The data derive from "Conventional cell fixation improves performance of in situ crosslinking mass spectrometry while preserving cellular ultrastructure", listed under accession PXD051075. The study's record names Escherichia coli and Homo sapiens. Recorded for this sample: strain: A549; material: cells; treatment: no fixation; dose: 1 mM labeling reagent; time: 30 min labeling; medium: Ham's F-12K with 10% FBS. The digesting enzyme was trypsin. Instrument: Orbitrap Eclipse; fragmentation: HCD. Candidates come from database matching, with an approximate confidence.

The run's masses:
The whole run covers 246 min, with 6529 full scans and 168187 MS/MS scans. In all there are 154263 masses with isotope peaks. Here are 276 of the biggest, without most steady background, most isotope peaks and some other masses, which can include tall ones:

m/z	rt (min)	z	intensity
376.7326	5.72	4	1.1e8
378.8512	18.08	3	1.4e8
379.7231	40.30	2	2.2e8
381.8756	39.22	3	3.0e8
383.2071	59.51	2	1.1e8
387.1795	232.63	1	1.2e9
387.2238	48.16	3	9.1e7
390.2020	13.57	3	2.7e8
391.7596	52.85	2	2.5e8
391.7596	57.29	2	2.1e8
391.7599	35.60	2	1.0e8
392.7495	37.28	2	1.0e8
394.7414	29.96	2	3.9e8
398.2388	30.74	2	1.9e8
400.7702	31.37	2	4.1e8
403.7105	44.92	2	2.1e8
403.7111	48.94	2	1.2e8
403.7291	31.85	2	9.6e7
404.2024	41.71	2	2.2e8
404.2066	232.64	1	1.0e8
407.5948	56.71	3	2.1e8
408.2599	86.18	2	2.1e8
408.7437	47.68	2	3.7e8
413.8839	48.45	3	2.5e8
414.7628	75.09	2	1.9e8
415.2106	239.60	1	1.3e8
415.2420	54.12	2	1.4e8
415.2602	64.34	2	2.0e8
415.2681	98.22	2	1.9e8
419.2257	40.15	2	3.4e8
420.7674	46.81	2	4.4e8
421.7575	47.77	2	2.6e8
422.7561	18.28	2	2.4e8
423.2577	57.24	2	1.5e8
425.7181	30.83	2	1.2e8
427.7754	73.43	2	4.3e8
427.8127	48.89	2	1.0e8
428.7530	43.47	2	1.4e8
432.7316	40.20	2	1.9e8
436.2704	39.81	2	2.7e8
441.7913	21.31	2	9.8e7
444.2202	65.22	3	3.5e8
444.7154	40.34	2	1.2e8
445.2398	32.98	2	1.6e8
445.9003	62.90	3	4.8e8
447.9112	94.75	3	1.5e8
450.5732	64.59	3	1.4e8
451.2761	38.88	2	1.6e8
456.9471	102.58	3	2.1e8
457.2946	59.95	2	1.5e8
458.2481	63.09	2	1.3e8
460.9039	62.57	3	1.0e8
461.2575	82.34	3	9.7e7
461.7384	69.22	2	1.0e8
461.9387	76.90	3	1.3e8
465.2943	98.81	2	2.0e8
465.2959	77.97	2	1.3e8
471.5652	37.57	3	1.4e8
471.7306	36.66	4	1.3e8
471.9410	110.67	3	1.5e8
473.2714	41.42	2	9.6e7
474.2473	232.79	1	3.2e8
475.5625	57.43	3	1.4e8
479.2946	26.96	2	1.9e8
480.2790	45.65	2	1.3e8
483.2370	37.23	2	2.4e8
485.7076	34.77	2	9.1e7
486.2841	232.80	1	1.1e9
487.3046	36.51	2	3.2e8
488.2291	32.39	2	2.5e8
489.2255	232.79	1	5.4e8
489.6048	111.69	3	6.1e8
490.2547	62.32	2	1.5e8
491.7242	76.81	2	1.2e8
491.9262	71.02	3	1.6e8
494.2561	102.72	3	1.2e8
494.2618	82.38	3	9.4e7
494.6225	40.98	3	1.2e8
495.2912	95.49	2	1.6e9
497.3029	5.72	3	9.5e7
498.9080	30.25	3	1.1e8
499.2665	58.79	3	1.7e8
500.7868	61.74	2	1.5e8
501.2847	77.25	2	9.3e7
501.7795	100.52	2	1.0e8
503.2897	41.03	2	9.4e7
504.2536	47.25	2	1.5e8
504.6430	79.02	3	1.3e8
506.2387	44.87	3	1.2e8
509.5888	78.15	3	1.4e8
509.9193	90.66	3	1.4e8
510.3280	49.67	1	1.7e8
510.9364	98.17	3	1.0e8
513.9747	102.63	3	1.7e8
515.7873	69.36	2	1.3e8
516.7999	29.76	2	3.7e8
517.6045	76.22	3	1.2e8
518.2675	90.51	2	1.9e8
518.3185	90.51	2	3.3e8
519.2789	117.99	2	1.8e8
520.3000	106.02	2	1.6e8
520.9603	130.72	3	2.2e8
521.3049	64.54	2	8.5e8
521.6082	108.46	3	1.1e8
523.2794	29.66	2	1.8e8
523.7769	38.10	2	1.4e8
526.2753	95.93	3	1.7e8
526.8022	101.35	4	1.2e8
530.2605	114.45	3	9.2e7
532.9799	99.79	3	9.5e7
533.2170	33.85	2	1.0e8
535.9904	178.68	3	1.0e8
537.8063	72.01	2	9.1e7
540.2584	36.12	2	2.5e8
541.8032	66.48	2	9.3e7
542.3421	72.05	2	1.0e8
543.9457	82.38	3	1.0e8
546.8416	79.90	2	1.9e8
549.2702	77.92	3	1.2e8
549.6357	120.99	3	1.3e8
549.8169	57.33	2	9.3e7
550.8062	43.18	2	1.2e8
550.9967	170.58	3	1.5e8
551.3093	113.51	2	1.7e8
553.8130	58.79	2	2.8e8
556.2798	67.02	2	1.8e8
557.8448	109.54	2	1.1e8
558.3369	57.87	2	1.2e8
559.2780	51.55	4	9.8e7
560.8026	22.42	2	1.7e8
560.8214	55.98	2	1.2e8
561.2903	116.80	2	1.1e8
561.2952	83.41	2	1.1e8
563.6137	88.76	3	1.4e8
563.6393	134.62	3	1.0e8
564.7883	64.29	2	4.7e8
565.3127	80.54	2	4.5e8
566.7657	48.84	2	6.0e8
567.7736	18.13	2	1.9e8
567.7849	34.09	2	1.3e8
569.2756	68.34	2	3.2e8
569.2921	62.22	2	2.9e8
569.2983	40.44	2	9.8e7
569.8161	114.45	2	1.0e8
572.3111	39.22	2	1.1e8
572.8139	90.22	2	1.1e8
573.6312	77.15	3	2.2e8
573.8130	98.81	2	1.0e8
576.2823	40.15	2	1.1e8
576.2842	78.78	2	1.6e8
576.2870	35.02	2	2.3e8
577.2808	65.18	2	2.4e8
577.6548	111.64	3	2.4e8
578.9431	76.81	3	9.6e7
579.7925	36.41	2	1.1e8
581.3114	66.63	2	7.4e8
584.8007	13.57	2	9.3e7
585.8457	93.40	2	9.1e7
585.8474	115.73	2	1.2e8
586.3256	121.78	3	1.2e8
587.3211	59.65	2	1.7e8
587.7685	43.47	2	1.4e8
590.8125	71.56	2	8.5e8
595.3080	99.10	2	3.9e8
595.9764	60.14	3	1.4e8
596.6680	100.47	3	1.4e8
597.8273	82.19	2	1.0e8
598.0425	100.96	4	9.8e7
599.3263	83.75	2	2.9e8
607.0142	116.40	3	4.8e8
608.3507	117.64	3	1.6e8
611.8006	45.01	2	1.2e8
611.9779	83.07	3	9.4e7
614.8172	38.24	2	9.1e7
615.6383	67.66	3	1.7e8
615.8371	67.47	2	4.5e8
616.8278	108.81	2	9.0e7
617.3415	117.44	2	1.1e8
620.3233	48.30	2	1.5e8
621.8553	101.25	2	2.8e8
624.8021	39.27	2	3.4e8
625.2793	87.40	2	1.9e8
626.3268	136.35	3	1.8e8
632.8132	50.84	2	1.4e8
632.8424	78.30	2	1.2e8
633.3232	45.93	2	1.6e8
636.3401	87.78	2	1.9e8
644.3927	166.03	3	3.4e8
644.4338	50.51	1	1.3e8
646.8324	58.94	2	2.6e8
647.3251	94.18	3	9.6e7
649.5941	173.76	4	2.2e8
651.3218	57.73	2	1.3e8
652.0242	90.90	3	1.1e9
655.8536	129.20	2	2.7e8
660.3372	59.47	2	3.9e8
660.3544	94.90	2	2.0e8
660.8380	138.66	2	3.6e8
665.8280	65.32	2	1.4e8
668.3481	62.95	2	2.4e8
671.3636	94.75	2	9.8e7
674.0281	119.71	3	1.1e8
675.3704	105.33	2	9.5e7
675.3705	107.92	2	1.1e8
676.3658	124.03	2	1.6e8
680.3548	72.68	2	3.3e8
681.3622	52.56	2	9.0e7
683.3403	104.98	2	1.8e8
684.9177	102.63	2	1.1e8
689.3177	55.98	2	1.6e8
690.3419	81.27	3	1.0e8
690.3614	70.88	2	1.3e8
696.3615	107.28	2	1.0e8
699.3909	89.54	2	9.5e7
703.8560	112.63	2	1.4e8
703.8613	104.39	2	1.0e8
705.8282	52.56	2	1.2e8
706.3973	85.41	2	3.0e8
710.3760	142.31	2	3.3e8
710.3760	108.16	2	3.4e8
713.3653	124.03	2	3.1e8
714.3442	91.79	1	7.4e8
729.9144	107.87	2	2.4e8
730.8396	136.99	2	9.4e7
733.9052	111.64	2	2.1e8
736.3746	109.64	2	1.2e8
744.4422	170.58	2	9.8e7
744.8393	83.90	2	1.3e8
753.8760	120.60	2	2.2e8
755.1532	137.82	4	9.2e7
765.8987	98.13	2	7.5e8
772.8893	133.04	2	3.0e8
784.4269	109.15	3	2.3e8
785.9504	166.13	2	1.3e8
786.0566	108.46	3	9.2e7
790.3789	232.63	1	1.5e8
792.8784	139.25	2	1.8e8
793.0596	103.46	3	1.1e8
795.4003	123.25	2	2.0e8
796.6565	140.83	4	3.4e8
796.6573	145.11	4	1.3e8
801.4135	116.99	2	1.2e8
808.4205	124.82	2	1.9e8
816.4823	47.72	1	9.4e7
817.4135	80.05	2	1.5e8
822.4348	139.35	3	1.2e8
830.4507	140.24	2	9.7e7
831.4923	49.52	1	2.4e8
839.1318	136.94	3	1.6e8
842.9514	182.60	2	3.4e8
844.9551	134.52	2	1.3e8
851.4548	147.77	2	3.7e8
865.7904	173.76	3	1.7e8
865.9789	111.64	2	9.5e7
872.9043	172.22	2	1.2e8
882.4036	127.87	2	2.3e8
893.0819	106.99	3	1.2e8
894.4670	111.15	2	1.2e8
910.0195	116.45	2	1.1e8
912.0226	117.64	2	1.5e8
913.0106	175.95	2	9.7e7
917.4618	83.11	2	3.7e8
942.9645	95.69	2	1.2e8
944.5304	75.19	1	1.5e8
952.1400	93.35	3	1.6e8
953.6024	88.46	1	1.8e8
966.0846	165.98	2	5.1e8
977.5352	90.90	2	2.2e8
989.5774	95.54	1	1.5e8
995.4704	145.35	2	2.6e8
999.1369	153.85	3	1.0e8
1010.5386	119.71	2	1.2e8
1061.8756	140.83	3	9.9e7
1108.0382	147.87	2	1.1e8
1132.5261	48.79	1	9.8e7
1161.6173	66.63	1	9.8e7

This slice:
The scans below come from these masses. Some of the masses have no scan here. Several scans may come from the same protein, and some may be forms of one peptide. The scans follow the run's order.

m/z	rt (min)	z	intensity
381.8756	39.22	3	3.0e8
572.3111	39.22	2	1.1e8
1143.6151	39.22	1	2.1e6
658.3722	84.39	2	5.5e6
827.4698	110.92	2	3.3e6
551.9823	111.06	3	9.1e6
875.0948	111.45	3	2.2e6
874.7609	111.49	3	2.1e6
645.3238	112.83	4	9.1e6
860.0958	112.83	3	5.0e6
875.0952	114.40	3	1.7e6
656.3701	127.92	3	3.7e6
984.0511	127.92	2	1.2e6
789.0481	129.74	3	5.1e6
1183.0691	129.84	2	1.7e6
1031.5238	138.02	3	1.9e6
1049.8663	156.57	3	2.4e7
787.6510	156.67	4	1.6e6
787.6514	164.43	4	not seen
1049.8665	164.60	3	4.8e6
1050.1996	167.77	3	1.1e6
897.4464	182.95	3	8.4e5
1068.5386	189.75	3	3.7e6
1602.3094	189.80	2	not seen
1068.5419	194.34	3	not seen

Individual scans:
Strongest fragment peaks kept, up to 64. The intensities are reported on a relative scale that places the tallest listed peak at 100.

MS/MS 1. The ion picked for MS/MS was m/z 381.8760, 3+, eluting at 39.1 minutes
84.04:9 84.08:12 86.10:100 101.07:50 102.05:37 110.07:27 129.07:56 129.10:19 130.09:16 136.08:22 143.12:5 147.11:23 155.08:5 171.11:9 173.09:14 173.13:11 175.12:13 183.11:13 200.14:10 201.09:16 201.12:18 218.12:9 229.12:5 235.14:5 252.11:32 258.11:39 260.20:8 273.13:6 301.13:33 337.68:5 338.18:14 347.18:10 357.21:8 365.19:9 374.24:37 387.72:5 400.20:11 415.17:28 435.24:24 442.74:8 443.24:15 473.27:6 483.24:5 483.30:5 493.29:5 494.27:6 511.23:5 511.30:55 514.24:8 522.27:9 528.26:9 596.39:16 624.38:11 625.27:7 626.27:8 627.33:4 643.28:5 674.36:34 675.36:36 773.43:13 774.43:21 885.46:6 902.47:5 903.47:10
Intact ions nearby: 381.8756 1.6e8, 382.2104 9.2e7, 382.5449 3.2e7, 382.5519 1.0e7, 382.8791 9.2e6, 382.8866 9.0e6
Fragment matches: 147.11 y1; 260.20 y2; 374.24 y3; 511.30 y4; 674.36 y5; 337.68 y5++; 773.43 y6; 902.47 y7; 171.11 b2; 129.10 y1-H2O; 130.09 y1-NH3; 357.21 y3-NH3; 493.29 y4-H2O; 494.27 y4-NH3; 442.74 y7-H2O++; 143.12 a2; 258.11 internal GAE; 365.19 internal HNL; 400.20 internal VYH; 415.17 internal YHN; 514.24 internal VYHN; 528.26 internal YHNL; 84.04 imm(E-H2O); 84.08 imm(K-NH3); 86.10 imm(L/I); 102.05 imm(E); 110.07 imm(H); 136.08 imm(Y)
First choice: IGAEVYHNLK
Estimated probability: 0.99

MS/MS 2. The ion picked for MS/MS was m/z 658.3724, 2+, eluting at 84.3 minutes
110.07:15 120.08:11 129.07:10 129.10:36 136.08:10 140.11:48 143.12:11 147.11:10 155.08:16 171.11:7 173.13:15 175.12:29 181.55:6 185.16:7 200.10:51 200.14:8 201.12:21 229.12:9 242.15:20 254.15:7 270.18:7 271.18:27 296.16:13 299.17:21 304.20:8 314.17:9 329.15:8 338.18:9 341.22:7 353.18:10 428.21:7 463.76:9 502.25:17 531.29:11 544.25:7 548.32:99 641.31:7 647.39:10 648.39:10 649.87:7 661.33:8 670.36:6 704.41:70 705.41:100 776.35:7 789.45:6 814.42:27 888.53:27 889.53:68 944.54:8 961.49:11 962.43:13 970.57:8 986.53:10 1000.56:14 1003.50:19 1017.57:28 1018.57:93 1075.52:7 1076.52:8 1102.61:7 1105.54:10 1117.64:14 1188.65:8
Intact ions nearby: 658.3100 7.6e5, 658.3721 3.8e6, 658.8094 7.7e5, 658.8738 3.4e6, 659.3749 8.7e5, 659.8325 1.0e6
Fragment matches: 175.12 y1; 338.18 y2; 548.32 y4; 647.39 y5; 704.41 y6; 888.53 y7; 1017.57 y8; 129.07 b2; 200.10 b3; 299.17 b4; 428.21 b5; 531.29 y4-NH3; 271.18 a4; 254.15 internal GVP; 341.22 internal K(prop)GV; 136.08 imm(Y)
First choice: AGAVEK(prop)GVPLYR
Estimated probability: 0.90

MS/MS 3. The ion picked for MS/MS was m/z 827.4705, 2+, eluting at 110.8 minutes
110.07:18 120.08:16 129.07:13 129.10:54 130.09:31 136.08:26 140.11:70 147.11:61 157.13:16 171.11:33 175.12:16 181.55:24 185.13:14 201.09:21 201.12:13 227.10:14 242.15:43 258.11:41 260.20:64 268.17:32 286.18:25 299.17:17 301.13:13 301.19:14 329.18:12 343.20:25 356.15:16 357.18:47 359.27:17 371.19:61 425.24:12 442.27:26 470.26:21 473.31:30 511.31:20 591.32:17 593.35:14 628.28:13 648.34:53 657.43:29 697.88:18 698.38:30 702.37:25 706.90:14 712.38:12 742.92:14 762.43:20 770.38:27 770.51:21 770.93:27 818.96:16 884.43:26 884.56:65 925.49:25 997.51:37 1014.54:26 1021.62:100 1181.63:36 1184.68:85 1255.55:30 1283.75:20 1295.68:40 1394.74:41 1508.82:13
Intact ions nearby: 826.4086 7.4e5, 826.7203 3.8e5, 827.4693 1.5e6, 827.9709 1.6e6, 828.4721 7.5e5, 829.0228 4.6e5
Compared with scan 1, the neutral mass is about 510.32 Da heavier. Recurring here: that scan's b2, y1 and y2. Shifted by that mass: scan 1's y3 to 884.56 (y7 here), y4 to 1021.62 (y8 here), y5 to 1184.68 (y9 here), y6 to 1283.75 (y10 here).
Fragment matches: 147.11 y1; 260.20 y2; 359.27 y3; 473.31 y4; 657.43 y5; 770.51 y6; 884.56 y7; 1021.62 y8; 511.31 y8++; 1184.68 y9; 1283.75 y10; 706.90 y11++; 770.93 y13++; 171.11 b2; 242.15 b3; 371.19 b4; 470.26 b5; 770.38 b7; 884.43 b8; 997.51 b9; 1181.63 b10; 591.32 b10++; 1295.68 b11; 648.34 b11++; 1394.74 b12; 697.88 b12++; 129.10 y1-H2O; 130.09 y1-NH3; 698.38 y11-NH3++; 343.20 a4; 442.27 a5; 818.96 precursor-NH3++; 129.07 internal GA; 201.09 internal AE; 258.11 internal GAE; 299.17 internal K(prop)N; 301.13 internal YH; 357.18 internal GAEV; 110.07 imm(H); 136.08 imm(Y)
First choice: IGAEVYHNLK(prop)NVIK
Estimated probability: 0.90

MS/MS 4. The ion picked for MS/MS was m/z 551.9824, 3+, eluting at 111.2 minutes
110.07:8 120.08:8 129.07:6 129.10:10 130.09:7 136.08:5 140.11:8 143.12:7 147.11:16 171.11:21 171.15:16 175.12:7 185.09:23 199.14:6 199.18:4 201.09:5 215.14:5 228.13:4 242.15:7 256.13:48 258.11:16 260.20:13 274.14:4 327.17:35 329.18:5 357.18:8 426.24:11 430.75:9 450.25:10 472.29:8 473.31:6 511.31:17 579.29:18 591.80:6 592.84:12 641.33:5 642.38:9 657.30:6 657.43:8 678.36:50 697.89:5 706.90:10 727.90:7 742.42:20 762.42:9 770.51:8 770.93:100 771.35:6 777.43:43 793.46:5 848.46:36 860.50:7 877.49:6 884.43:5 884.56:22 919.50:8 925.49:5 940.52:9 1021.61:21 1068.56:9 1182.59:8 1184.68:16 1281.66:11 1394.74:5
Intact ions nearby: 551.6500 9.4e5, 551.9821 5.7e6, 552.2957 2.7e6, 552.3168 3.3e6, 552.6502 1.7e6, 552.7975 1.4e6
The same neutral mass as scan 3, at another charge and at about the same time. Shared peaks include that scan's y5, y6, y7, y8, y8++, y9, y11++ and y13++.
Fragment matches: 147.11 y1; 260.20 y2; 473.31 y4; 657.43 y5; 770.51 y6; 884.56 y7; 1021.61 y8; 511.31 y8++; 1184.68 y9; 592.84 y9++; 642.38 y10++; 706.90 y11++; 742.42 y12++; 770.93 y13++; 171.11 b2; 242.15 b3; 884.43 b8; 1394.74 b12; 129.10 y1-H2O; 130.09 y1-NH3; 697.89 y11-H2O++; 762.42 y13-NH3++; 143.12 a2; 129.07 internal GA; 201.09 internal AE; 228.13 internal NL; 258.11 internal GAE; 357.18 internal GAEV; 110.07 imm(H); 136.08 imm(Y)
First choice: IGAEVYHNLK(prop)NVIK
Estimated probability: 0.90

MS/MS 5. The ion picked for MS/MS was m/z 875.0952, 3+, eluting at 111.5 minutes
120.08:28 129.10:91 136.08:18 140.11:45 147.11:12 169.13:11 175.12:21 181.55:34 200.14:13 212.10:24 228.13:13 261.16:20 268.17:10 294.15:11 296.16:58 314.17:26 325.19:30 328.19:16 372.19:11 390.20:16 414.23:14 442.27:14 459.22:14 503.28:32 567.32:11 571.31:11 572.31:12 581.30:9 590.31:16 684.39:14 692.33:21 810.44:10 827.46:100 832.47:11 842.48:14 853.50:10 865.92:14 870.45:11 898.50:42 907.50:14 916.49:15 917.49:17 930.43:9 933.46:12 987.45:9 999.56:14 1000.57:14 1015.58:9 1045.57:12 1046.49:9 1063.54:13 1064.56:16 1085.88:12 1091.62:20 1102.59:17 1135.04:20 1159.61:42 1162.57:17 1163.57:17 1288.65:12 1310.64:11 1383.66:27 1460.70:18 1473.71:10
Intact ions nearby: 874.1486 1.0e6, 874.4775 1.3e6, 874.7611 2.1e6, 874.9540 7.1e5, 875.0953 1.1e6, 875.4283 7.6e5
Fragment matches: 147.11 y1; 261.16 y2; 390.20 y3; 503.28 y4; 827.46 y7; 414.23 y7++; 898.50 y8; 1045.57 y9; 1102.59 y10; 1159.61 y11; 1288.65 y12; 1460.70 y14; 314.17 b2; 1162.57 b10; 129.10 y1-H2O; 372.19 y3-H2O; 810.44 y7-NH3; 571.31 y11-H2O++; 296.16 b2-H2O; 459.22 b3-H2O; 200.14 internal NI-CO; 212.10 internal PN; 228.13 internal NI; 325.19 internal PNI; 567.32 internal PNILE; 120.08 imm(F); 136.08 imm(Y); 1163.57 b10 isotope
First choice: EK(prop)YGKDATNVGDEGGFAPNILENK via the M+1 peak
Estimated probability: 0.75

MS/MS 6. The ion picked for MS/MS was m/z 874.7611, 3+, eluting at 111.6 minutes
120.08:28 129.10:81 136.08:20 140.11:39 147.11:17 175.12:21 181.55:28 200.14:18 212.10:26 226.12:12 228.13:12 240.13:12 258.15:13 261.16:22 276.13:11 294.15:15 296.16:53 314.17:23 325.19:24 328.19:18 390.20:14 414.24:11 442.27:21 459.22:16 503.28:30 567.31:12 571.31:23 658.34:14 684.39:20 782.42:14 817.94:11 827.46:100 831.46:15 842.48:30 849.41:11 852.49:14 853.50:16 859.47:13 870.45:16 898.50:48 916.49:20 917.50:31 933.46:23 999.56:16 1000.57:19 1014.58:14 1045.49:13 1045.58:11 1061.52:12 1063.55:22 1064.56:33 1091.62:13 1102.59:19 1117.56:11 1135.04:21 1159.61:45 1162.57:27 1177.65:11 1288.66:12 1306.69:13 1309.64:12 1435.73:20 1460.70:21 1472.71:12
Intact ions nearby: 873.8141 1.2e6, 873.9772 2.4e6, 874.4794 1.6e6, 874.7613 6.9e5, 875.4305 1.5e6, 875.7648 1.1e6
Fragment matches: 147.11 y1; 261.16 y2; 390.20 y3; 503.28 y4; 827.46 y7; 414.24 y7++; 898.50 y8; 1045.58 y9; 1102.59 y10; 1159.61 y11; 1288.66 y12; 1460.70 y14; 314.17 b2; 1162.57 b10; 129.10 y1-H2O; 571.31 y11-H2O++; 296.16 b2-H2O; 459.22 b3-H2O; 1045.49 b9-H2O; 276.13 internal GFA; 325.19 internal PNI; 567.31 internal PNILE; 120.08 imm(F); 136.08 imm(Y)
First choice: EK(prop)YGKDATNVGDEGGFAPNILENK
Estimated probability: 0.85
Other possibilities: EKYGK(prop)DATNVGDEGGFAPNILENK 0.05
The peaks do not settle the modification site.

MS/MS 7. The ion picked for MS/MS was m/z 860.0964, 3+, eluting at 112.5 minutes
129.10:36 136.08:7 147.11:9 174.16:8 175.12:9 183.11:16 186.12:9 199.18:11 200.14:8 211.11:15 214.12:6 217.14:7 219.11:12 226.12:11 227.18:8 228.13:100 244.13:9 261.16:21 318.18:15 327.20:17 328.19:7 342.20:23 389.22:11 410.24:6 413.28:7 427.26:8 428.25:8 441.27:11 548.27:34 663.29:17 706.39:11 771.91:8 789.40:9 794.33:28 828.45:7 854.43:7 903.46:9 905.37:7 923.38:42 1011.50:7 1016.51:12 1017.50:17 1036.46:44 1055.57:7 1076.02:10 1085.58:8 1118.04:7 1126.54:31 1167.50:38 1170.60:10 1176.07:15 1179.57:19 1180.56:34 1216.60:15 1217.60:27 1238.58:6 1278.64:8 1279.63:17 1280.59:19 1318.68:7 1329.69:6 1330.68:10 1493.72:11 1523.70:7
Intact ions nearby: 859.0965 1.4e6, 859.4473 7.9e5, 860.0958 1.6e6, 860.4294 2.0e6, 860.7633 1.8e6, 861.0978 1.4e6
Fragment matches: 147.11 y1; 261.16 y2; 548.27 y5; 663.29 y6; 794.33 y7; 923.38 y8; 1036.46 y9; 1167.50 y10; 1280.59 y11; 1523.70 y13; 1011.50 y17++; 1076.02 y18++; 1126.54 y19++; 1176.07 y20++; 228.13 b2; 327.20 b3; 428.25 b4; 1055.57 b9; 1170.60 b10; 706.39 b12++; 771.91 b13++; 828.45 b14++; 129.10 y1-H2O; 244.13 y2-NH3; 905.37 y8-H2O; 1118.04 y19-NH3++; 211.11 b2-NH3; 410.24 b4-H2O; 200.14 a2; 854.43 precursor-NH3+++; 186.12 internal NV-CO; 214.12 internal NV
First choice: LNVTEQEKIDKLMIEMDGTENK
Estimated probability: 0.99

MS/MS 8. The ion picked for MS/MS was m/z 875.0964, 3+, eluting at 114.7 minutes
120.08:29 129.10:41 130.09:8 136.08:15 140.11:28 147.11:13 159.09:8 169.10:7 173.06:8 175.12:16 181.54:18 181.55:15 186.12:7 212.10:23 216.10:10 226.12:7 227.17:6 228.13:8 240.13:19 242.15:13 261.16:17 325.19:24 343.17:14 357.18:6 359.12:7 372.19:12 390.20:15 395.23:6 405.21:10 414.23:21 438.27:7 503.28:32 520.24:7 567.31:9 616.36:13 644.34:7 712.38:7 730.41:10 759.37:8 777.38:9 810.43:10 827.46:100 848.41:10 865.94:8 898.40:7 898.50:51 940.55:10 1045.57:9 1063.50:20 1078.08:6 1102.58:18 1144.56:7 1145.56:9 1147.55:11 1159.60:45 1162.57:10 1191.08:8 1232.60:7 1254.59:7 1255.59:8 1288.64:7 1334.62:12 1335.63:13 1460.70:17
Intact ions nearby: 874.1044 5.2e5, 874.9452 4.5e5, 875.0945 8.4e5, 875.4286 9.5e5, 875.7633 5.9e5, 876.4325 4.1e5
Fragment matches: 147.11 y1; 261.16 y2; 390.20 y3; 503.28 y4; 616.36 y5; 730.41 y6; 827.46 y7; 414.23 y7++; 898.50 y8; 1045.57 y9; 1102.58 y10; 1159.60 y11; 1288.64 y12; 1460.70 y14; 777.38 b6; 848.41 b7; 1063.50 b9; 1162.57 b10; 1334.62 b12; 898.40 b17++; 129.10 y1-H2O; 130.09 y1-NH3; 372.19 y3-H2O; 810.43 y7-NH3; 240.13 b2-H2O; 644.34 b5-H2O; 759.37 b6-H2O; 1144.56 b10-H2O; 169.10 internal AP; 173.06 internal GD; 212.10 internal PN; 216.10 internal TN; 227.17 internal IL; 228.13 internal NI; 242.15 internal GK(prop); 325.19 internal PNI; 357.18 internal GK(prop)D; 359.12 internal GDEG; 405.21 internal YGK(prop); 438.27 internal PNIL; 520.24 internal YGK(prop)D; 567.31 internal PNILE; 120.08 imm(F); 136.08 imm(Y); 1145.56 b10-H2O isotope; 1335.63 b12 isotope
First choice: EKYGK(prop)DATNVGDEGGFAPNILENK via the M+1 peak
Estimated probability: 0.75

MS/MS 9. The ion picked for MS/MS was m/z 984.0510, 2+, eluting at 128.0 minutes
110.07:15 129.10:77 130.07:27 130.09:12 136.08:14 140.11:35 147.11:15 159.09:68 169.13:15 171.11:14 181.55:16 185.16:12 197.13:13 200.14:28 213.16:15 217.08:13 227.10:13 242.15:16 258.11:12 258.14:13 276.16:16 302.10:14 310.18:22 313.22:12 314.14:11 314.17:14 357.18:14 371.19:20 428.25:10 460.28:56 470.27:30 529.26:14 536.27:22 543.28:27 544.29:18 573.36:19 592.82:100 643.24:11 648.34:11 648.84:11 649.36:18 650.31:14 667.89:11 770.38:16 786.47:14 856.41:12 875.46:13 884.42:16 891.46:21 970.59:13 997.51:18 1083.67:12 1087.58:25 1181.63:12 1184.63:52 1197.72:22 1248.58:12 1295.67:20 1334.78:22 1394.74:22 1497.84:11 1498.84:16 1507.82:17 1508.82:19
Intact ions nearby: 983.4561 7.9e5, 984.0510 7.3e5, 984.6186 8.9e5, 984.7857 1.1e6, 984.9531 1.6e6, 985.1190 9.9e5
Compared with scan 3, the neutral mass is about 313.16 Da heavier. Shared peaks include that scan's b7, b8, b9, b10, b11, b11++, b12 and y1. Shifted by that mass: scan 3's y2 to 573.36 (y4 here), y4 to 786.47 (y6 here), y5 to 970.59 (y7 here), y6 to 1083.67 (y8 here), y7 to 1197.72 (y9 here).
Fragment matches: 147.11 y1; 276.16 y2; 460.28 y3; 573.36 y4; 786.47 y6; 970.59 y7; 1083.67 y8; 1197.72 y9; 1334.78 y10; 667.89 y10++; 1497.84 y11; 171.11 b2; 242.15 b3; 371.19 b4; 770.38 b7; 884.42 b8; 997.51 b9; 1181.63 b10; 1295.67 b11; 648.34 b11++; 1394.74 b12; 1507.82 b13; 129.10 y1-H2O; 130.09 y1-NH3; 258.14 y2-H2O; 258.11 internal GAE; 357.18 internal GAEV; 110.07 imm(H); 136.08 imm(Y); 648.84 b11++ isotope; 1498.84 y11 isotope; 1508.82 b13 isotope
First choice: IGAEVYHNLK(prop)NVIK(prop)EK
Estimated probability: 0.90

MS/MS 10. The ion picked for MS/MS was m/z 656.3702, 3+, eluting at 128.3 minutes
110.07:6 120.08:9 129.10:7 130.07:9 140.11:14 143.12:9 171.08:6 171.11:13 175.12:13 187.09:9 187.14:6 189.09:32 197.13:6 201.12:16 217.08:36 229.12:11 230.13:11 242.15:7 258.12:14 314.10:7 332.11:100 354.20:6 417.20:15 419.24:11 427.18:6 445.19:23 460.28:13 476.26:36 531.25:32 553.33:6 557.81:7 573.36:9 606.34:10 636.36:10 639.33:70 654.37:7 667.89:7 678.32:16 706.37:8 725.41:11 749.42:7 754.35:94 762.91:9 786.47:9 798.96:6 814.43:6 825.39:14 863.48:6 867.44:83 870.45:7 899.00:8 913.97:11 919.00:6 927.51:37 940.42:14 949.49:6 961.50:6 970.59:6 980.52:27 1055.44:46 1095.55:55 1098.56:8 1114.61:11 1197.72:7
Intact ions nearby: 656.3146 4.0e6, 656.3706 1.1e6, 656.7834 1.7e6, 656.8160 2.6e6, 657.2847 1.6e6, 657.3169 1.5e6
The same neutral mass as scan 9, at another charge and at about the same time. Recurring here: scan 9's b2, b3, y3, y4, y6, y7, y9 and y10++.
Fragment matches: 460.28 y3; 573.36 y4; 786.47 y6; 970.59 y7; 1197.72 y9; 667.89 y10++; 749.42 y11++; 798.96 y12++; 863.48 y13++; 899.00 y14++; 927.51 y15++; 171.11 b2; 242.15 b3; 129.10 y1-H2O; 919.00 y15-NH3++; 143.12 a2; 110.07 imm(H)
First choice: IGAEVYHNLK(prop)NVIK(prop)EK
Estimated probability: 0.80
Other possibilities: IGAEVYHNLK(prop)NVIKEK(prop) 0.05
The peaks do not settle the modification site.

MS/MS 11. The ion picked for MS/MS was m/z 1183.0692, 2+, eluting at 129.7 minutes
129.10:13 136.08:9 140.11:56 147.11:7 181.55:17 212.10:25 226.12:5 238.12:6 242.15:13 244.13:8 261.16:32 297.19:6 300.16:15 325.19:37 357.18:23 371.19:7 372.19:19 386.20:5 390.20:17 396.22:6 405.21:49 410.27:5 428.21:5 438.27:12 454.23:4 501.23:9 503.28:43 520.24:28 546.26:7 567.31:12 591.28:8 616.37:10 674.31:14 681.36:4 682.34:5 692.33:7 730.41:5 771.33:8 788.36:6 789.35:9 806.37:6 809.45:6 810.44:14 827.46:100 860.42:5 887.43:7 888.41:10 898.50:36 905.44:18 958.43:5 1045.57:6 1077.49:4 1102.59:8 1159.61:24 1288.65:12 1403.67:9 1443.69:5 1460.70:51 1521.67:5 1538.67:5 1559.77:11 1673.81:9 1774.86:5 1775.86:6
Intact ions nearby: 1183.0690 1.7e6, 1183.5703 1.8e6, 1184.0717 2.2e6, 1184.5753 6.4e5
Compared with scan 6, this peptide measures about 257.14 Da lighter. Recurring here: that scan's y4, y7, y8, y9, y10, y11, y12 and y14. Moved by the same mass: scan 6's b10 to 905.44 (b8 here).
Fragment matches: 147.11 y1; 261.16 y2; 390.20 y3; 503.28 y4; 616.37 y5; 730.41 y6; 827.46 y7; 898.50 y8; 1045.57 y9; 1102.59 y10; 1159.61 y11; 1288.65 y12; 1403.67 y13; 1460.70 y14; 1559.77 y15; 1673.81 y16; 1774.86 y17; 405.21 b3; 520.24 b4; 591.28 b5; 692.33 b6; 806.37 b7; 905.44 b8; 1077.49 b10; 1538.67 b15; 129.10 y1-H2O; 244.13 y2-NH3; 372.19 y3-H2O; 809.45 y7-H2O; 810.44 y7-NH3; 1443.69 y14-NH3; 674.31 b6-H2O; 788.36 b7-H2O; 789.35 b7-NH3; 887.43 b8-H2O; 888.41 b8-NH3; 212.10 internal PN; 242.15 internal GK(prop); 300.16 internal K(prop)D; 325.19 internal PNI; 357.18 internal GK(prop)D; 371.19 internal K(prop)DA; 386.20 internal ATNV; 396.22 internal APNI; 428.21 internal GK(prop)DA; 438.27 internal PNIL; 567.31 internal PNILE; 681.36 internal PNILEN; 136.08 imm(Y); 1775.86 y17 isotope
First choice: YGK(prop)DATNVGDEGGFAPNILENK
Estimated probability: 0.90

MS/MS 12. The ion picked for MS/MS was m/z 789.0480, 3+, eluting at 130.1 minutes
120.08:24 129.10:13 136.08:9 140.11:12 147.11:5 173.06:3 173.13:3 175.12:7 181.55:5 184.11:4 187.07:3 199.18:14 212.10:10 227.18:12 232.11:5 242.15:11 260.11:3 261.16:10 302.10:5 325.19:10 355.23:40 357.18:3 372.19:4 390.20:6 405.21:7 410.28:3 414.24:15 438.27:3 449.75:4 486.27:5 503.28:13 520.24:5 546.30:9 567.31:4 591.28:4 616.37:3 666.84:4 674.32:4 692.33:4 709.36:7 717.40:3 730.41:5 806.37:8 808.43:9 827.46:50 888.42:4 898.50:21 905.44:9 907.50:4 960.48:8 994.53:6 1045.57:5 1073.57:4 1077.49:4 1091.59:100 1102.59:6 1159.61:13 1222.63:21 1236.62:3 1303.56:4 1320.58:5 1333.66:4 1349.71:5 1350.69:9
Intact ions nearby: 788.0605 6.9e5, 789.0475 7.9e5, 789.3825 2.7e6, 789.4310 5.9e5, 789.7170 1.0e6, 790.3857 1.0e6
Same neutral mass as scan 11, at another charge and at about the same time. Recurring here: scan 11's y4, y5, y6, y7, y8, y9, y10 and y11.
Fragment matches: 147.11 y1; 261.16 y2; 390.20 y3; 503.28 y4; 616.37 y5; 730.41 y6; 827.46 y7; 414.24 y7++; 898.50 y8; 449.75 y8++; 1045.57 y9; 1102.59 y10; 1159.61 y11; 405.21 b3; 520.24 b4; 591.28 b5; 692.33 b6; 806.37 b7; 905.44 b8; 1077.49 b10; 1320.58 b13; 129.10 y1-H2O; 372.19 y3-H2O; 674.32 b6-H2O; 1303.56 b13-NH3; 302.10 internal GDE; 325.19 internal PNI; 357.18 internal GK(prop)D; 438.27 internal PNIL; 567.31 internal PNILE; 120.08 imm(F); 136.08 imm(Y)
First choice: YGK(prop)DATNVGDEGGFAPNILENK
Estimated probability: 0.85

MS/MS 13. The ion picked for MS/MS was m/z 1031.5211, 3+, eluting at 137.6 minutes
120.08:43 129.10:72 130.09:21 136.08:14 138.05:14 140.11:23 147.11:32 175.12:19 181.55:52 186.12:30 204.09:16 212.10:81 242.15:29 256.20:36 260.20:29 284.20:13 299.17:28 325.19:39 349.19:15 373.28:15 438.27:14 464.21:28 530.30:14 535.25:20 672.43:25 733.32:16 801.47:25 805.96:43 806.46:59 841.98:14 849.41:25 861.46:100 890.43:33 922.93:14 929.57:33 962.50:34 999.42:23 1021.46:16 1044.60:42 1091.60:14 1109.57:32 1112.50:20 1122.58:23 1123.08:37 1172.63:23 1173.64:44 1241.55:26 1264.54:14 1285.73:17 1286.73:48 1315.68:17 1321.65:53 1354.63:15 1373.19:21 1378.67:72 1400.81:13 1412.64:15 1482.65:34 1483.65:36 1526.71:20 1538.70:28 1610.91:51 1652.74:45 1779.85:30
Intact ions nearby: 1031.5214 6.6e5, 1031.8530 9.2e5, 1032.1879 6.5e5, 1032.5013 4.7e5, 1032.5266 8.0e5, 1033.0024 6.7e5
Fragment matches: 147.11 y1; 260.20 y2; 373.28 y3; 672.43 y6; 801.47 y7; 929.57 y8; 1044.60 y9; 1173.64 y10; 1286.73 y11; 1610.91 y14; 805.96 y14++; 1122.58 y21++; 349.19 b3; 464.21 b4; 535.25 b5; 849.41 b8; 1021.46 b10; 1264.54 b13; 1482.65 b15; 129.10 y1-H2O; 130.09 y1-NH3; 733.32 b7-NH3; 325.19 internal PNI; 438.27 internal PNIL; 120.08 imm(F); 136.08 imm(Y); 806.46 y14++ isotope; 1123.08 y21++ isotope; 1483.65 b15 isotope
First choice: YGKDATNVGDEGGFAPNILEN(deam)KEGLELLK
Estimated probability: 0.99

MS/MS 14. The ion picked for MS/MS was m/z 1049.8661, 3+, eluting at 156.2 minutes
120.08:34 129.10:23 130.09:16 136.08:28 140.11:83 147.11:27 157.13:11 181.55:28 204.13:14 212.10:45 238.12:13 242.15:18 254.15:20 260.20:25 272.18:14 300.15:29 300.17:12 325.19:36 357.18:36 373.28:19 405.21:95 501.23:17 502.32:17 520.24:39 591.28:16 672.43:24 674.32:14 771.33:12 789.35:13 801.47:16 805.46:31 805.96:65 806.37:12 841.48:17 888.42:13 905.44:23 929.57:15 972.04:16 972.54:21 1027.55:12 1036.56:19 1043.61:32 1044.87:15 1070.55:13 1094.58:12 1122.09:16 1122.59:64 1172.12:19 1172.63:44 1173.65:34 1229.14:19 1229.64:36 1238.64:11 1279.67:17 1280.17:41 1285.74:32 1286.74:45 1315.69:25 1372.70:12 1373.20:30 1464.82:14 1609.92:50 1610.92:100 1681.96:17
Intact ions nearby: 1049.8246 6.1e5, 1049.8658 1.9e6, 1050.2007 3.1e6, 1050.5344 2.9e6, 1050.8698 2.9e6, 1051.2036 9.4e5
Compared with scan 11, the neutral mass is about 782.45 Da heavier. The peaks in common include scan 11's b3, b4, b5, b7, b8 and y1. Moved by the same mass: that scan's y2 to 1043.61 (y9 here), y4 to 1285.74 (y11 here), y7 to 1609.92 (y14 here).
Fragment matches: 147.11 y1; 260.20 y2; 373.28 y3; 502.32 y4; 672.43 y6; 801.47 y7; 929.57 y8; 1043.61 y9; 1285.74 y11; 1609.92 y14; 805.46 y14++; 1122.09 y21++; 405.21 b3; 520.24 b4; 591.28 b5; 806.37 b7; 905.44 b8; 129.10 y1-H2O; 130.09 y1-NH3; 1027.55 y19-NH3++; 674.32 b6-H2O; 789.35 b7-NH3; 888.42 b8-NH3; 300.15 internal EGL; 325.19 internal PNI; 357.18 internal GK(prop)D; 501.23 internal ENKE; 120.08 imm(F); 136.08 imm(Y); 1286.74 y11 isotope
First choice: YGK(prop)DATNVGDEGGFAPNILENKEGLELLK
Estimated probability: 0.90

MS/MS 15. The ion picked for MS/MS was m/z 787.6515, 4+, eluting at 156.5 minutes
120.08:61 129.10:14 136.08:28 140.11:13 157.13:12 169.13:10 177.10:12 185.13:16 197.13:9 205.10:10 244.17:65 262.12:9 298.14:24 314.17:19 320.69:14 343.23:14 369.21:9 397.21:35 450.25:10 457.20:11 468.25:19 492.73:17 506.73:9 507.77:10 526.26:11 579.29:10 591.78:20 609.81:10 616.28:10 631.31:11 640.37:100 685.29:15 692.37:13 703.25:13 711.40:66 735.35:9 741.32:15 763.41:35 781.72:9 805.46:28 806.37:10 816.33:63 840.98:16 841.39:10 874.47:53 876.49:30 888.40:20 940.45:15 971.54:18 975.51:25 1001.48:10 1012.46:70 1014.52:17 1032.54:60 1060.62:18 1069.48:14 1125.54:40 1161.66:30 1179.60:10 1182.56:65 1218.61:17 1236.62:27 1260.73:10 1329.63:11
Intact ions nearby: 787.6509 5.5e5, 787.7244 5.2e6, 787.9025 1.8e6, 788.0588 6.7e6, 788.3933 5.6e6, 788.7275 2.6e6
Fragment matches: 805.46 y14++; 840.98 y15++; 971.54 y18++; 806.37 b7; 129.10 y1-H2O; 888.40 b8-NH3; 120.08 imm(F); 136.08 imm(Y)
First choice: YGK(prop)DATNVGDEGGFAPNILENKEGLELLK
Estimated probability: 0.40

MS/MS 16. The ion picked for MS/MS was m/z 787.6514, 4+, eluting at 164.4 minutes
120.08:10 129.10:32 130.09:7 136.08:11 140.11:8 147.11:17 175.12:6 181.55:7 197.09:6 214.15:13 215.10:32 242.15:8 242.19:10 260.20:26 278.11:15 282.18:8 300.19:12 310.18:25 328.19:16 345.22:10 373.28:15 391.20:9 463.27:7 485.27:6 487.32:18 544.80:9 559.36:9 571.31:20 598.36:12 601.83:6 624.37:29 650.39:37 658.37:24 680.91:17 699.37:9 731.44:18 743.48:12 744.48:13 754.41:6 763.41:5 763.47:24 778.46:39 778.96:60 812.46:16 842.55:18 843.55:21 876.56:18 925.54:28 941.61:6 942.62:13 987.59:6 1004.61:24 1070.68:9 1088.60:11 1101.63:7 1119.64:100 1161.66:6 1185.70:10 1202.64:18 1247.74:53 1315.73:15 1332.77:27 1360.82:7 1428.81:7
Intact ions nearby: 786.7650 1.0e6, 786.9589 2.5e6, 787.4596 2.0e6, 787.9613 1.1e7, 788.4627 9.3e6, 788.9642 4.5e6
Fragment matches: 147.11 y1; 260.20 y2; 373.28 y3; 129.10 y1-H2O; 130.09 y1-NH3; 242.19 y2-H2O; 120.08 imm(F); 136.08 imm(Y)
First choice: YGKDATNVGDEGGFAPNILENK(prop)EGLELLK
Estimated probability: 0.20
Other possibilities: YGK(prop)DATNVGDEGGFAPNILENKEGLELLK 0.15
The peaks do not settle the modification site.

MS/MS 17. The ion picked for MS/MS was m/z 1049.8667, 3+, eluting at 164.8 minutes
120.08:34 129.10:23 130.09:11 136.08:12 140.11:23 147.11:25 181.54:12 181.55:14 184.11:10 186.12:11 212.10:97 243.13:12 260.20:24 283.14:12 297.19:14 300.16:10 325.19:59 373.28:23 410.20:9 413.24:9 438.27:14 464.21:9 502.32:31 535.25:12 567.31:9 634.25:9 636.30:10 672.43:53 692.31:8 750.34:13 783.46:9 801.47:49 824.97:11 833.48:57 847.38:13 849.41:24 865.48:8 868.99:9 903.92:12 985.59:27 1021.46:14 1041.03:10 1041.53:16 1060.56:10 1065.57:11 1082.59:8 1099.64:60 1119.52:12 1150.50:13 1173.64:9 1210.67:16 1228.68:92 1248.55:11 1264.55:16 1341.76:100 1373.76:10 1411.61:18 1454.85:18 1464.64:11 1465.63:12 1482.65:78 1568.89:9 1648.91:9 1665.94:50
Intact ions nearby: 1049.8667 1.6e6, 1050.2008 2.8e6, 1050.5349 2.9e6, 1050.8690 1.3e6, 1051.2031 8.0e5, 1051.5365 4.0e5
The same precursor as scan 14, but 9 min later. A modification may sit on another residue here, which would move the fragments between the two sites. Shared peaks include that scan's y1, y2, y3, y4, y6 and y7.
Fragment matches: 147.11 y1; 260.20 y2; 373.28 y3; 502.32 y4; 672.43 y6; 801.47 y7; 985.59 y8; 1099.64 y9; 1228.68 y10; 1341.76 y11; 1454.85 y12; 1568.89 y13; 1665.94 y14; 833.48 y14++; 868.99 y15++; 464.21 b4; 535.25 b5; 636.30 b6; 750.34 b7; 849.41 b8; 1021.46 b10; 1150.50 b11; 1264.55 b13; 1411.61 b14; 1482.65 b15; 847.38 b17++; 903.92 b18++; 129.10 y1-H2O; 130.09 y1-NH3; 783.46 y7-H2O; 1210.67 y10-H2O; 1648.91 y14-NH3; 824.97 y14-NH3++; 1464.64 b15-H2O; 1465.63 b15-NH3; 184.11 internal PN-CO; 186.12 internal GK; 212.10 internal PN; 243.13 internal LE; 283.14 internal APN; 300.16 internal EGL; 325.19 internal PNI; 413.24 internal GLEL; 438.27 internal PNIL; 567.31 internal PNILE; 120.08 imm(F); 136.08 imm(Y)
First choice: YGKDATNVGDEGGFAPNILENK(prop)EGLELLK
Estimated probability: 0.90

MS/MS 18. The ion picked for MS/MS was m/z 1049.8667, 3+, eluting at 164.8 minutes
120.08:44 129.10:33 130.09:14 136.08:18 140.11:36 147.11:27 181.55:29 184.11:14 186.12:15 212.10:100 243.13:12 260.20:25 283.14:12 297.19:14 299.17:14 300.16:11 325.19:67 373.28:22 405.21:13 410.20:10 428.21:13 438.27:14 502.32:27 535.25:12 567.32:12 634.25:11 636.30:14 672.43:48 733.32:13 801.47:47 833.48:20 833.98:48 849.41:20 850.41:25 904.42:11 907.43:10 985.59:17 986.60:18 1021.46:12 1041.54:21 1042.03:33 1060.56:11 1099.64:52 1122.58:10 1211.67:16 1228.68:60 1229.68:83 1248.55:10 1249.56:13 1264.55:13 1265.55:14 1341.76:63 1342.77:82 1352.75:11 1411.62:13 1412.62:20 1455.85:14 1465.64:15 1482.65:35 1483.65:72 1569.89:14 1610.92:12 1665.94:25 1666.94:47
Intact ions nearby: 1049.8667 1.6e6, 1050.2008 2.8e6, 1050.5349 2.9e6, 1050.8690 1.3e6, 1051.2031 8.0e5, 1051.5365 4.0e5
The same precursor as scan 17 and at about the same time. Shared peaks include that scan's y6, y7, y8, y9, y10, y11, y14 and y14++.
Fragment matches: 147.11 y1; 260.20 y2; 373.28 y3; 502.32 y4; 672.43 y6; 801.47 y7; 985.59 y8; 1099.64 y9; 1228.68 y10; 1341.76 y11; 1665.94 y14; 833.48 y14++; 535.25 b5; 636.30 b6; 849.41 b8; 1021.46 b10; 1264.55 b13; 1411.62 b14; 1482.65 b15; 129.10 y1-H2O; 130.09 y1-NH3; 733.32 b7-NH3; 1465.64 b15-NH3; 184.11 internal PN-CO; 186.12 internal GK; 212.10 internal PN; 243.13 internal LE; 283.14 internal APN; 299.17 internal NK(prop); 300.16 internal EGL; 325.19 internal PNI; 410.20 internal ENK(prop)-H2O; 428.21 internal ENK(prop); 438.27 internal PNIL; 567.32 internal PNILE; 120.08 imm(F); 136.08 imm(Y); 986.60 y8 isotope; 1229.68 y10 isotope; 1265.55 b13 isotope; 1342.77 y11 isotope; 1412.62 b14 isotope; 1666.94 y14 isotope
First choice: YGKDATNVGDEGGFAPNILENK(prop)EGLELLK
Estimated probability: 0.90

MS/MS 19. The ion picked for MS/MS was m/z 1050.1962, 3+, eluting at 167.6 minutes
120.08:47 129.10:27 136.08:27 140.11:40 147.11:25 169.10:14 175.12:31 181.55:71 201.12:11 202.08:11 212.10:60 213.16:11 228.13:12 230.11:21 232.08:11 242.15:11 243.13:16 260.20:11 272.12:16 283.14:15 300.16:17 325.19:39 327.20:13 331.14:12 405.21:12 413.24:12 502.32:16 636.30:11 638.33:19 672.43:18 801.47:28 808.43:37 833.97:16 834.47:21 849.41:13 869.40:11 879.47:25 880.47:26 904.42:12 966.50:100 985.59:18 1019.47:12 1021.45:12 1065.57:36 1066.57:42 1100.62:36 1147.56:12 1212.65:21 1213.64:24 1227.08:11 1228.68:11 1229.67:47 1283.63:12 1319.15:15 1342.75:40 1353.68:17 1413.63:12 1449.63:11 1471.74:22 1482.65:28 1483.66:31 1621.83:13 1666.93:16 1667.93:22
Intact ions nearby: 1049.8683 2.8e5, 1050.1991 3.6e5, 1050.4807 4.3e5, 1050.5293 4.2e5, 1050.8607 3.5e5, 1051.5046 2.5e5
Fragment matches: 147.11 y1; 260.20 y2; 502.32 y4; 672.43 y6; 801.47 y7; 1100.62 y9; 1229.67 y10; 1342.75 y11; 1666.93 y14; 833.97 y14++; 636.30 b6; 849.41 b8; 1021.45 b10; 1482.65 b15; 129.10 y1-H2O; 1212.65 y10-NH3; 272.12 internal VGD; 283.14 internal APN; 300.16 internal EGL; 325.19 internal PNI; 413.24 internal GLEL; 120.08 imm(F); 136.08 imm(Y); 834.47 y14++ isotope; 1213.64 y10-NH3 isotope; 1483.66 b15 isotope; 1667.93 y14 isotope
First choice: YGKDATNVGDEGGFAPNILENK(cam)EGLELLK
Estimated probability: 0.40

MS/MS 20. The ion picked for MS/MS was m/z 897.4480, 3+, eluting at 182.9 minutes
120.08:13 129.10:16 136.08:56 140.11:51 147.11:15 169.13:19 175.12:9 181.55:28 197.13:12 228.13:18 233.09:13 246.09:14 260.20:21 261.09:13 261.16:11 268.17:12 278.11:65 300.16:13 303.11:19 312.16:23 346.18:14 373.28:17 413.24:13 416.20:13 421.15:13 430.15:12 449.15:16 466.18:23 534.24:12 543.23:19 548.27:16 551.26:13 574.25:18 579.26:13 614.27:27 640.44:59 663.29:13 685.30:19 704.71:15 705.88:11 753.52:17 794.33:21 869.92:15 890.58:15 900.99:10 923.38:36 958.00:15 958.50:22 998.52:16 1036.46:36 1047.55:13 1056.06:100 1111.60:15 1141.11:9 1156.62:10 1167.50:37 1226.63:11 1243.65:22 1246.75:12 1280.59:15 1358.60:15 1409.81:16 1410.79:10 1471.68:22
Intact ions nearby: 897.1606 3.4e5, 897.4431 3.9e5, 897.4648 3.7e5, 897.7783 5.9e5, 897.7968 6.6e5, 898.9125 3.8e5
Compared with scan 7, the neutral mass is about 112.05 Da heavier. Shared peaks include that scan's y2, y5, y6, y7, y8, y9, y10 and y11.
Fragment matches: 147.11 y1; 261.16 y2; 548.27 y5; 663.29 y6; 794.33 y7; 923.38 y8; 1036.46 y9; 1167.50 y10; 1280.59 y11; 228.13 b2; 998.52 b8; 1111.60 b9; 1226.63 b10; 705.88 b11++; 129.10 y1-H2O; 413.24 internal K(prop)ID
First choice: LNVTEQEK(prop)IDK(prop)LMIEMDGTENK
Estimated probability: 0.75

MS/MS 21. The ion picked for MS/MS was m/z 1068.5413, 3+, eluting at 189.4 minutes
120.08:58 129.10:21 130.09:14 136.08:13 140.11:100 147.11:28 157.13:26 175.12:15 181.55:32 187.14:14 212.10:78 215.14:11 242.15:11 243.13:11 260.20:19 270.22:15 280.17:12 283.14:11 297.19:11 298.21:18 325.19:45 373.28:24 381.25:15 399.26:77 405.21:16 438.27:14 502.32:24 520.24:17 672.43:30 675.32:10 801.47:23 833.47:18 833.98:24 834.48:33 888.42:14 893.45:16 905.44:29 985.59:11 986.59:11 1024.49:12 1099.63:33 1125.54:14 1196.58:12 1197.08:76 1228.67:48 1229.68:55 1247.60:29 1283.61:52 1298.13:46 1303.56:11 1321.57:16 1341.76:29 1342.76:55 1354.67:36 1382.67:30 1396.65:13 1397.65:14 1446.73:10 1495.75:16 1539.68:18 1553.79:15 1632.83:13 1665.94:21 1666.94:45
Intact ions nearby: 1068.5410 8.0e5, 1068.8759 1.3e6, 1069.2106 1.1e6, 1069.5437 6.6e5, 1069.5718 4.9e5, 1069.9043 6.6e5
Relative to scan 17, the neutral mass is about 56.02 Da heavier. The peaks in common include scan 17's y6, y7, y8, y9, y10, y11, y14 and y14++. Moved by the same mass: that scan's b4 to 520.24, b8 to 905.44.
Fragment matches: 147.11 y1; 260.20 y2; 373.28 y3; 187.14 y3++; 502.32 y4; 672.43 y6; 801.47 y7; 985.59 y8; 1099.63 y9; 1228.67 y10; 1341.76 y11; 1665.94 y14; 833.47 y14++; 405.21 b3; 520.24 b4; 905.44 b8; 129.10 y1-H2O; 130.09 y1-NH3; 283.14 internal APN; 325.19 internal PNI; 438.27 internal PNIL; 120.08 imm(F); 136.08 imm(Y); 833.98 y14++ isotope; 834.48 y14++ 2nd isotope; 986.59 y8 isotope; 1229.68 y10 isotope
First choice: YGK(prop)DATNVGDEGGFAPNILENK(prop)EGLELLK
Estimated probability: 0.90

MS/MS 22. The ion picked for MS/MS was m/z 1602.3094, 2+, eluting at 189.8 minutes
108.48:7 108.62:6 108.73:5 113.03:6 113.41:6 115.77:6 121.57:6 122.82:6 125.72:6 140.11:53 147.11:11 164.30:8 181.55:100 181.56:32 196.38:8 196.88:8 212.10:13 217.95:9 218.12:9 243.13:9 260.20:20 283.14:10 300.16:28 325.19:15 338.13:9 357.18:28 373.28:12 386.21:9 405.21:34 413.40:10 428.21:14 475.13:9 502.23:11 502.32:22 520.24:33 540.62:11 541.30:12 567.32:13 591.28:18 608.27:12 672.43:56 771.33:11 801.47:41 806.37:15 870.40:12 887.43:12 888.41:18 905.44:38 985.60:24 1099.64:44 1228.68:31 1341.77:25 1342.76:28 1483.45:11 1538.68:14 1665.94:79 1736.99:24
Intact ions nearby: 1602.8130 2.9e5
The same neutral mass as scan 21, at another charge and at about the same time. Shared peaks include that scan's y4, y6, y7, y8, y9, y10, y11 and y14.
Fragment matches: 147.11 y1; 260.20 y2; 373.28 y3; 502.32 y4; 672.43 y6; 801.47 y7; 985.60 y8; 1099.64 y9; 1228.68 y10; 1341.77 y11; 1665.94 y14; 1736.99 y15; 405.21 b3; 520.24 b4; 591.28 b5; 806.37 b7; 905.44 b8; 1538.68 b15; 502.23 b4-H2O; 887.43 b8-H2O; 888.41 b8-NH3; 212.10 internal PN; 243.13 internal LE; 283.14 internal APN; 300.16 internal K(prop)D; 325.19 internal PNI; 357.18 internal GK(prop)D; 386.21 internal ATNV; 428.21 internal ENK(prop); 541.30 internal LENK(prop); 567.32 internal PNILE; 1342.76 y11 isotope
First choice: YGK(prop)DATNVGDEGGFAPNILENK(prop)EGLELLK
Estimated probability: 0.90

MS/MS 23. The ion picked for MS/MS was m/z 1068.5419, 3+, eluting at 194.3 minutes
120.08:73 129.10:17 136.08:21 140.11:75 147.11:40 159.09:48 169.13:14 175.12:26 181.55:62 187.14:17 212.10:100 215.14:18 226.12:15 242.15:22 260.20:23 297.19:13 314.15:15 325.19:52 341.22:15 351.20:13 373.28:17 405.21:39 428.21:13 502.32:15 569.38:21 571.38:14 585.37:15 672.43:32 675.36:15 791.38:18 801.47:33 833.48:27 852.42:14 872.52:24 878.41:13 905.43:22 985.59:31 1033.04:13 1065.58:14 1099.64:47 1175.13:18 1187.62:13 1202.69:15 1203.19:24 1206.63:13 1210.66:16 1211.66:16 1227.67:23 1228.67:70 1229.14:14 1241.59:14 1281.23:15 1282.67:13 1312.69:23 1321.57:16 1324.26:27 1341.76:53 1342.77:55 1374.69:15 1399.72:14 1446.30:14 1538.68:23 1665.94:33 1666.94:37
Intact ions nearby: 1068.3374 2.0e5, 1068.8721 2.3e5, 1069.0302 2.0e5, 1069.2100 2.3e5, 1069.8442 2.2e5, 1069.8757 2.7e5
Fragment matches: 147.11 y1; 260.20 y2; 373.28 y3; 187.14 y3++; 502.32 y4; 672.43 y6; 801.47 y7; 985.59 y8; 1099.64 y9; 1228.67 y10; 1341.76 y11; 1665.94 y14; 833.48 y14++; 405.21 b3; 905.43 b8; 1538.68 b15; 129.10 y1-H2O; 1210.66 y10-H2O; 1211.66 y10-NH3; 325.19 internal PNI; 341.22 internal NIL; 428.21 internal ENK(prop); 120.08 imm(F); 136.08 imm(Y); 1342.77 y11 isotope; 1666.94 y14 isotope
First choice: YGK(prop)DATNVGDEGGFAPNILENK(prop)EGLELLK
Estimated probability: 0.40

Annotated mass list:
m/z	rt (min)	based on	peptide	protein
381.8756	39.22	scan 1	IGAEVYHNLK	ENO1
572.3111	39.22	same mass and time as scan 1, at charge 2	IGAEVYHNLK	ENO1
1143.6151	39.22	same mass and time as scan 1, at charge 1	IGAEVYHNLK	ENO1
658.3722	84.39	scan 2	AGAVEK(prop)GVPLYR	ENO1
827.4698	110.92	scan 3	IGAEVYHNLK(prop)NVIK	ENO1
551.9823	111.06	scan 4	IGAEVYHNLK(prop)NVIK	ENO1
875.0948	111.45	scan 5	EK(prop)YGKDATNVGDEGGFAPNILENK via the M+1 peak (uncertain)	ENO1, if the peptide is right
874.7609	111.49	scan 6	EK(prop)YGKDATNVGDEGGFAPNILENK (site uncertain)	ENO1
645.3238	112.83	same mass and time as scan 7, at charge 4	LNVTEQEKIDKLMIEMDGTENK	ENO1
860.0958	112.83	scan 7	LNVTEQEKIDKLMIEMDGTENK	ENO1
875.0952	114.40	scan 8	EKYGK(prop)DATNVGDEGGFAPNILENK via the M+1 peak (uncertain)	ENO1, if the peptide is right
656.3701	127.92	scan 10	IGAEVYHNLK(prop)NVIK(prop)EK (site uncertain)	ENO1
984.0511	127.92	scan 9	IGAEVYHNLK(prop)NVIK(prop)EK	ENO1
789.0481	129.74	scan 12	YGK(prop)DATNVGDEGGFAPNILENK	ENO1
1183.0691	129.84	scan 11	YGK(prop)DATNVGDEGGFAPNILENK	ENO1
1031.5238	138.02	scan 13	YGKDATNVGDEGGFAPNILEN(deam)KEGLELLK	ENO1
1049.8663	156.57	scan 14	YGK(prop)DATNVGDEGGFAPNILENKEGLELLK	ENO1
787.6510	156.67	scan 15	YGK(prop)DATNVGDEGGFAPNILENKEGLELLK (only a guess)	ENO1, if the peptide is right
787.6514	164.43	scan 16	YGKDATNVGDEGGFAPNILENK(prop)EGLELLK (only a guess)	ENO1, if the peptide is right
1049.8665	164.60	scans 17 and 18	YGKDATNVGDEGGFAPNILENK(prop)EGLELLK	ENO1
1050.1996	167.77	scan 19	YGKDATNVGDEGGFAPNILENK(cam)EGLELLK (only a guess)	ENO1, if the peptide is right
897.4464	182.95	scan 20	LNVTEQEK(prop)IDK(prop)LMIEMDGTENK (uncertain)	ENO1, if the peptide is right
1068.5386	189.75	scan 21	YGK(prop)DATNVGDEGGFAPNILENK(prop)EGLELLK	ENO1
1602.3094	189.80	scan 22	YGK(prop)DATNVGDEGGFAPNILENK(prop)EGLELLK	ENO1
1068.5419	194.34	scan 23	YGK(prop)DATNVGDEGGFAPNILENK(prop)EGLELLK (only a guess)	ENO1, if the peptide is right

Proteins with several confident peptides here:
- Scans 1, 2, 3, 4, 6, 7, 9, 10, 11, 12, 13, 14, 17, 18, 21 and 22: 8 peptides of Alpha-enolase (ENO1, P06733). These scans cover residues 82-103, 121-132 and 184-228 of its 434 residues. Scans 5, 8, 15, 16, 19, 20 and 23 may belong here too.